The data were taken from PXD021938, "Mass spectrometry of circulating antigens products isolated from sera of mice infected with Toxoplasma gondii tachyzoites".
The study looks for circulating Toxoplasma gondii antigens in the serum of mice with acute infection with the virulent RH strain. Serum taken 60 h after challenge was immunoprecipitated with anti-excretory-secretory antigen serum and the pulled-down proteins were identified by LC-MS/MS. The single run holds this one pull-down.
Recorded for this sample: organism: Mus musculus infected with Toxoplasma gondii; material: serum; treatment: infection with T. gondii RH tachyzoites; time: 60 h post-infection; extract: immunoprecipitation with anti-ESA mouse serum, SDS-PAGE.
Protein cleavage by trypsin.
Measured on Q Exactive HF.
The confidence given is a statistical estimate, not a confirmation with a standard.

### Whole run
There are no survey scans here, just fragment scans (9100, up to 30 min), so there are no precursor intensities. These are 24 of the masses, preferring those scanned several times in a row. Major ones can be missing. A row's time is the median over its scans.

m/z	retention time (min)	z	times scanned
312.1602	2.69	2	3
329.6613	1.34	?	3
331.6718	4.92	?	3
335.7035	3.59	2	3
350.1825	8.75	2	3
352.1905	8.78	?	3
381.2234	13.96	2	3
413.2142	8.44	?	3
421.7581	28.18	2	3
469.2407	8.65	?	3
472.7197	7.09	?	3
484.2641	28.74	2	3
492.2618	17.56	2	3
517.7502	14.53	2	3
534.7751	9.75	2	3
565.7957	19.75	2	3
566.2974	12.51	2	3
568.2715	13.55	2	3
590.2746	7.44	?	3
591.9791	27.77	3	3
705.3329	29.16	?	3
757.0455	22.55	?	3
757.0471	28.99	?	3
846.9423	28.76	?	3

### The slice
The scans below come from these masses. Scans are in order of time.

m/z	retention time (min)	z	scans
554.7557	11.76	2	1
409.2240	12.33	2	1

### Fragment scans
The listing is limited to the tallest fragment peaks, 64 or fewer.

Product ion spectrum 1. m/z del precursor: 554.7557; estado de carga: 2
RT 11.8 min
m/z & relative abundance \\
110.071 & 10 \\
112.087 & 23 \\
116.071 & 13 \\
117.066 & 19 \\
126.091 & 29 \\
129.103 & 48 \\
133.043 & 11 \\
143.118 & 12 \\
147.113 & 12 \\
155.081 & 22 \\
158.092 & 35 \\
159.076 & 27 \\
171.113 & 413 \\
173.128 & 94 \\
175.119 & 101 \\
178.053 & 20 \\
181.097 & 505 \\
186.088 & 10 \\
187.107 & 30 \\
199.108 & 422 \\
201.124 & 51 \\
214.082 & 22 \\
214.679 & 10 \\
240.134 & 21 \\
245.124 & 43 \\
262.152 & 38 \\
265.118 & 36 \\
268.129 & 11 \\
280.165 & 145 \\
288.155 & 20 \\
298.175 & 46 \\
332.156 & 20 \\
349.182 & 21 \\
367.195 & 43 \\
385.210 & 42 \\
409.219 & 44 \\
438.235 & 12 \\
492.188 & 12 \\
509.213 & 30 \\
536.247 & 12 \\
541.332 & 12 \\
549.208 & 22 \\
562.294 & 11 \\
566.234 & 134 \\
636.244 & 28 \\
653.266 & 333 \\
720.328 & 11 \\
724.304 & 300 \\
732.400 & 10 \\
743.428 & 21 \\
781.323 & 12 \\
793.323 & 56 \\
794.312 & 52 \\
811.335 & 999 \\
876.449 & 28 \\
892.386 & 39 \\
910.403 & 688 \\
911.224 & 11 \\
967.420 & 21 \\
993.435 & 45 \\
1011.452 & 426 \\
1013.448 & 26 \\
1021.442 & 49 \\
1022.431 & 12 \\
Peak annotations: y1 = 175.119 | y2 = 262.152 | y3 = 349.182 | y4 = 509.213 | y5 = 566.234 | y6 = 653.266 | y7 = 724.304 | y8 = 811.335 | y9 = 910.403 | y10 = 1011.452 | b2 = 199.108 | b3 = 298.175 | b4 = 385.210 | y1-NH3 = 158.092 | y2-NH3 = 245.124 | y3-NH3 = 332.156 | y4-NH3 = 492.188 | y5-NH3 = 549.208 | y6-NH3 = 636.244 | y8-H2O = 793.323 | y8-NH3 = 794.312 | y9-H2O = 892.386 | y10-H2O = 993.435 | b2-H2O = 181.097 | b3-H2O = 280.165 | b4-H2O = 367.195 | b5-H2O = 438.235 | a2 = 171.113 | internal-SA = 159.076 | internal-TV-CO = 173.128 | internal-VS = 187.107 | internal-TV = 201.124 | internal-TVS = 288.155 | imm R-NH3 = 112.087 | imm C(cam) = 133.043
Ranking:
#1 PTVSASGC(+57.02)SSR (confidence 99%)

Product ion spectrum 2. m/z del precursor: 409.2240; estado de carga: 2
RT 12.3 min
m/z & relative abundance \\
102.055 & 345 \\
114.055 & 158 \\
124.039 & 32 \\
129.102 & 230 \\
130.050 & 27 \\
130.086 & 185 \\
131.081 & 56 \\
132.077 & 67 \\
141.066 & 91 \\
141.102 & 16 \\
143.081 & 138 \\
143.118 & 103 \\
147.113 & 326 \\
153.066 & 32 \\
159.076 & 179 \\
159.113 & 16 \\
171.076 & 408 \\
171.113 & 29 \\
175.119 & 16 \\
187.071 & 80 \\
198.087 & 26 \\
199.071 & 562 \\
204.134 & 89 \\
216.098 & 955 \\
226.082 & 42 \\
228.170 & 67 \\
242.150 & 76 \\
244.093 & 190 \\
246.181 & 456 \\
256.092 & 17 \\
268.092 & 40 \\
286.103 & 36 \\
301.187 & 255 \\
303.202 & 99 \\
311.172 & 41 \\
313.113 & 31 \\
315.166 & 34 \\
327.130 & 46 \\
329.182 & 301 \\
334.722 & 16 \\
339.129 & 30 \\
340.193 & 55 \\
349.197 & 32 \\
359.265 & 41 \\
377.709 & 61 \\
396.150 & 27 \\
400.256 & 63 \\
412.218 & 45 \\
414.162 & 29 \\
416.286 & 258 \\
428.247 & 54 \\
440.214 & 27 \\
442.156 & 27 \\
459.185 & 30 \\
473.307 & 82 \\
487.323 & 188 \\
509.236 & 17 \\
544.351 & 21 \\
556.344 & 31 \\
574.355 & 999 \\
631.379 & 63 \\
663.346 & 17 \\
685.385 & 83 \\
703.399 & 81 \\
Peak annotations: y1 = 147.113 | y2 = 246.181 | y3 = 359.265 | y4 = 416.286 | y5 = 487.323 | y6 = 574.355 | y7 = 703.399 | b2 = 244.093 | b5 = 459.185 | y1-H2O = 129.102 | y1-NH3 = 130.086 | y2-H2O = 228.170 | y6-H2O = 556.344 | y7-H2O = 685.385 | b2-H2O = 226.082 | b3-H2O = 313.113 | a2 = 216.098 | internal-SA-CO = 131.081 | internal-SA-H2O = 141.066 | internal-GI-CO = 143.118 | internal-SA = 159.076 | internal-GI = 171.113 | internal-AGI = 242.150 | internal-SAGI = 329.182 | imm E = 102.055
Ranking:
#1 (+57.02)-GESAGIVK (confidence 85%)

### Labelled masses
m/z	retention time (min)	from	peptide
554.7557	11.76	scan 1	PTVSASGC(+57.02)SSR
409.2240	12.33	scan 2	(+57.02)-GESAGIVK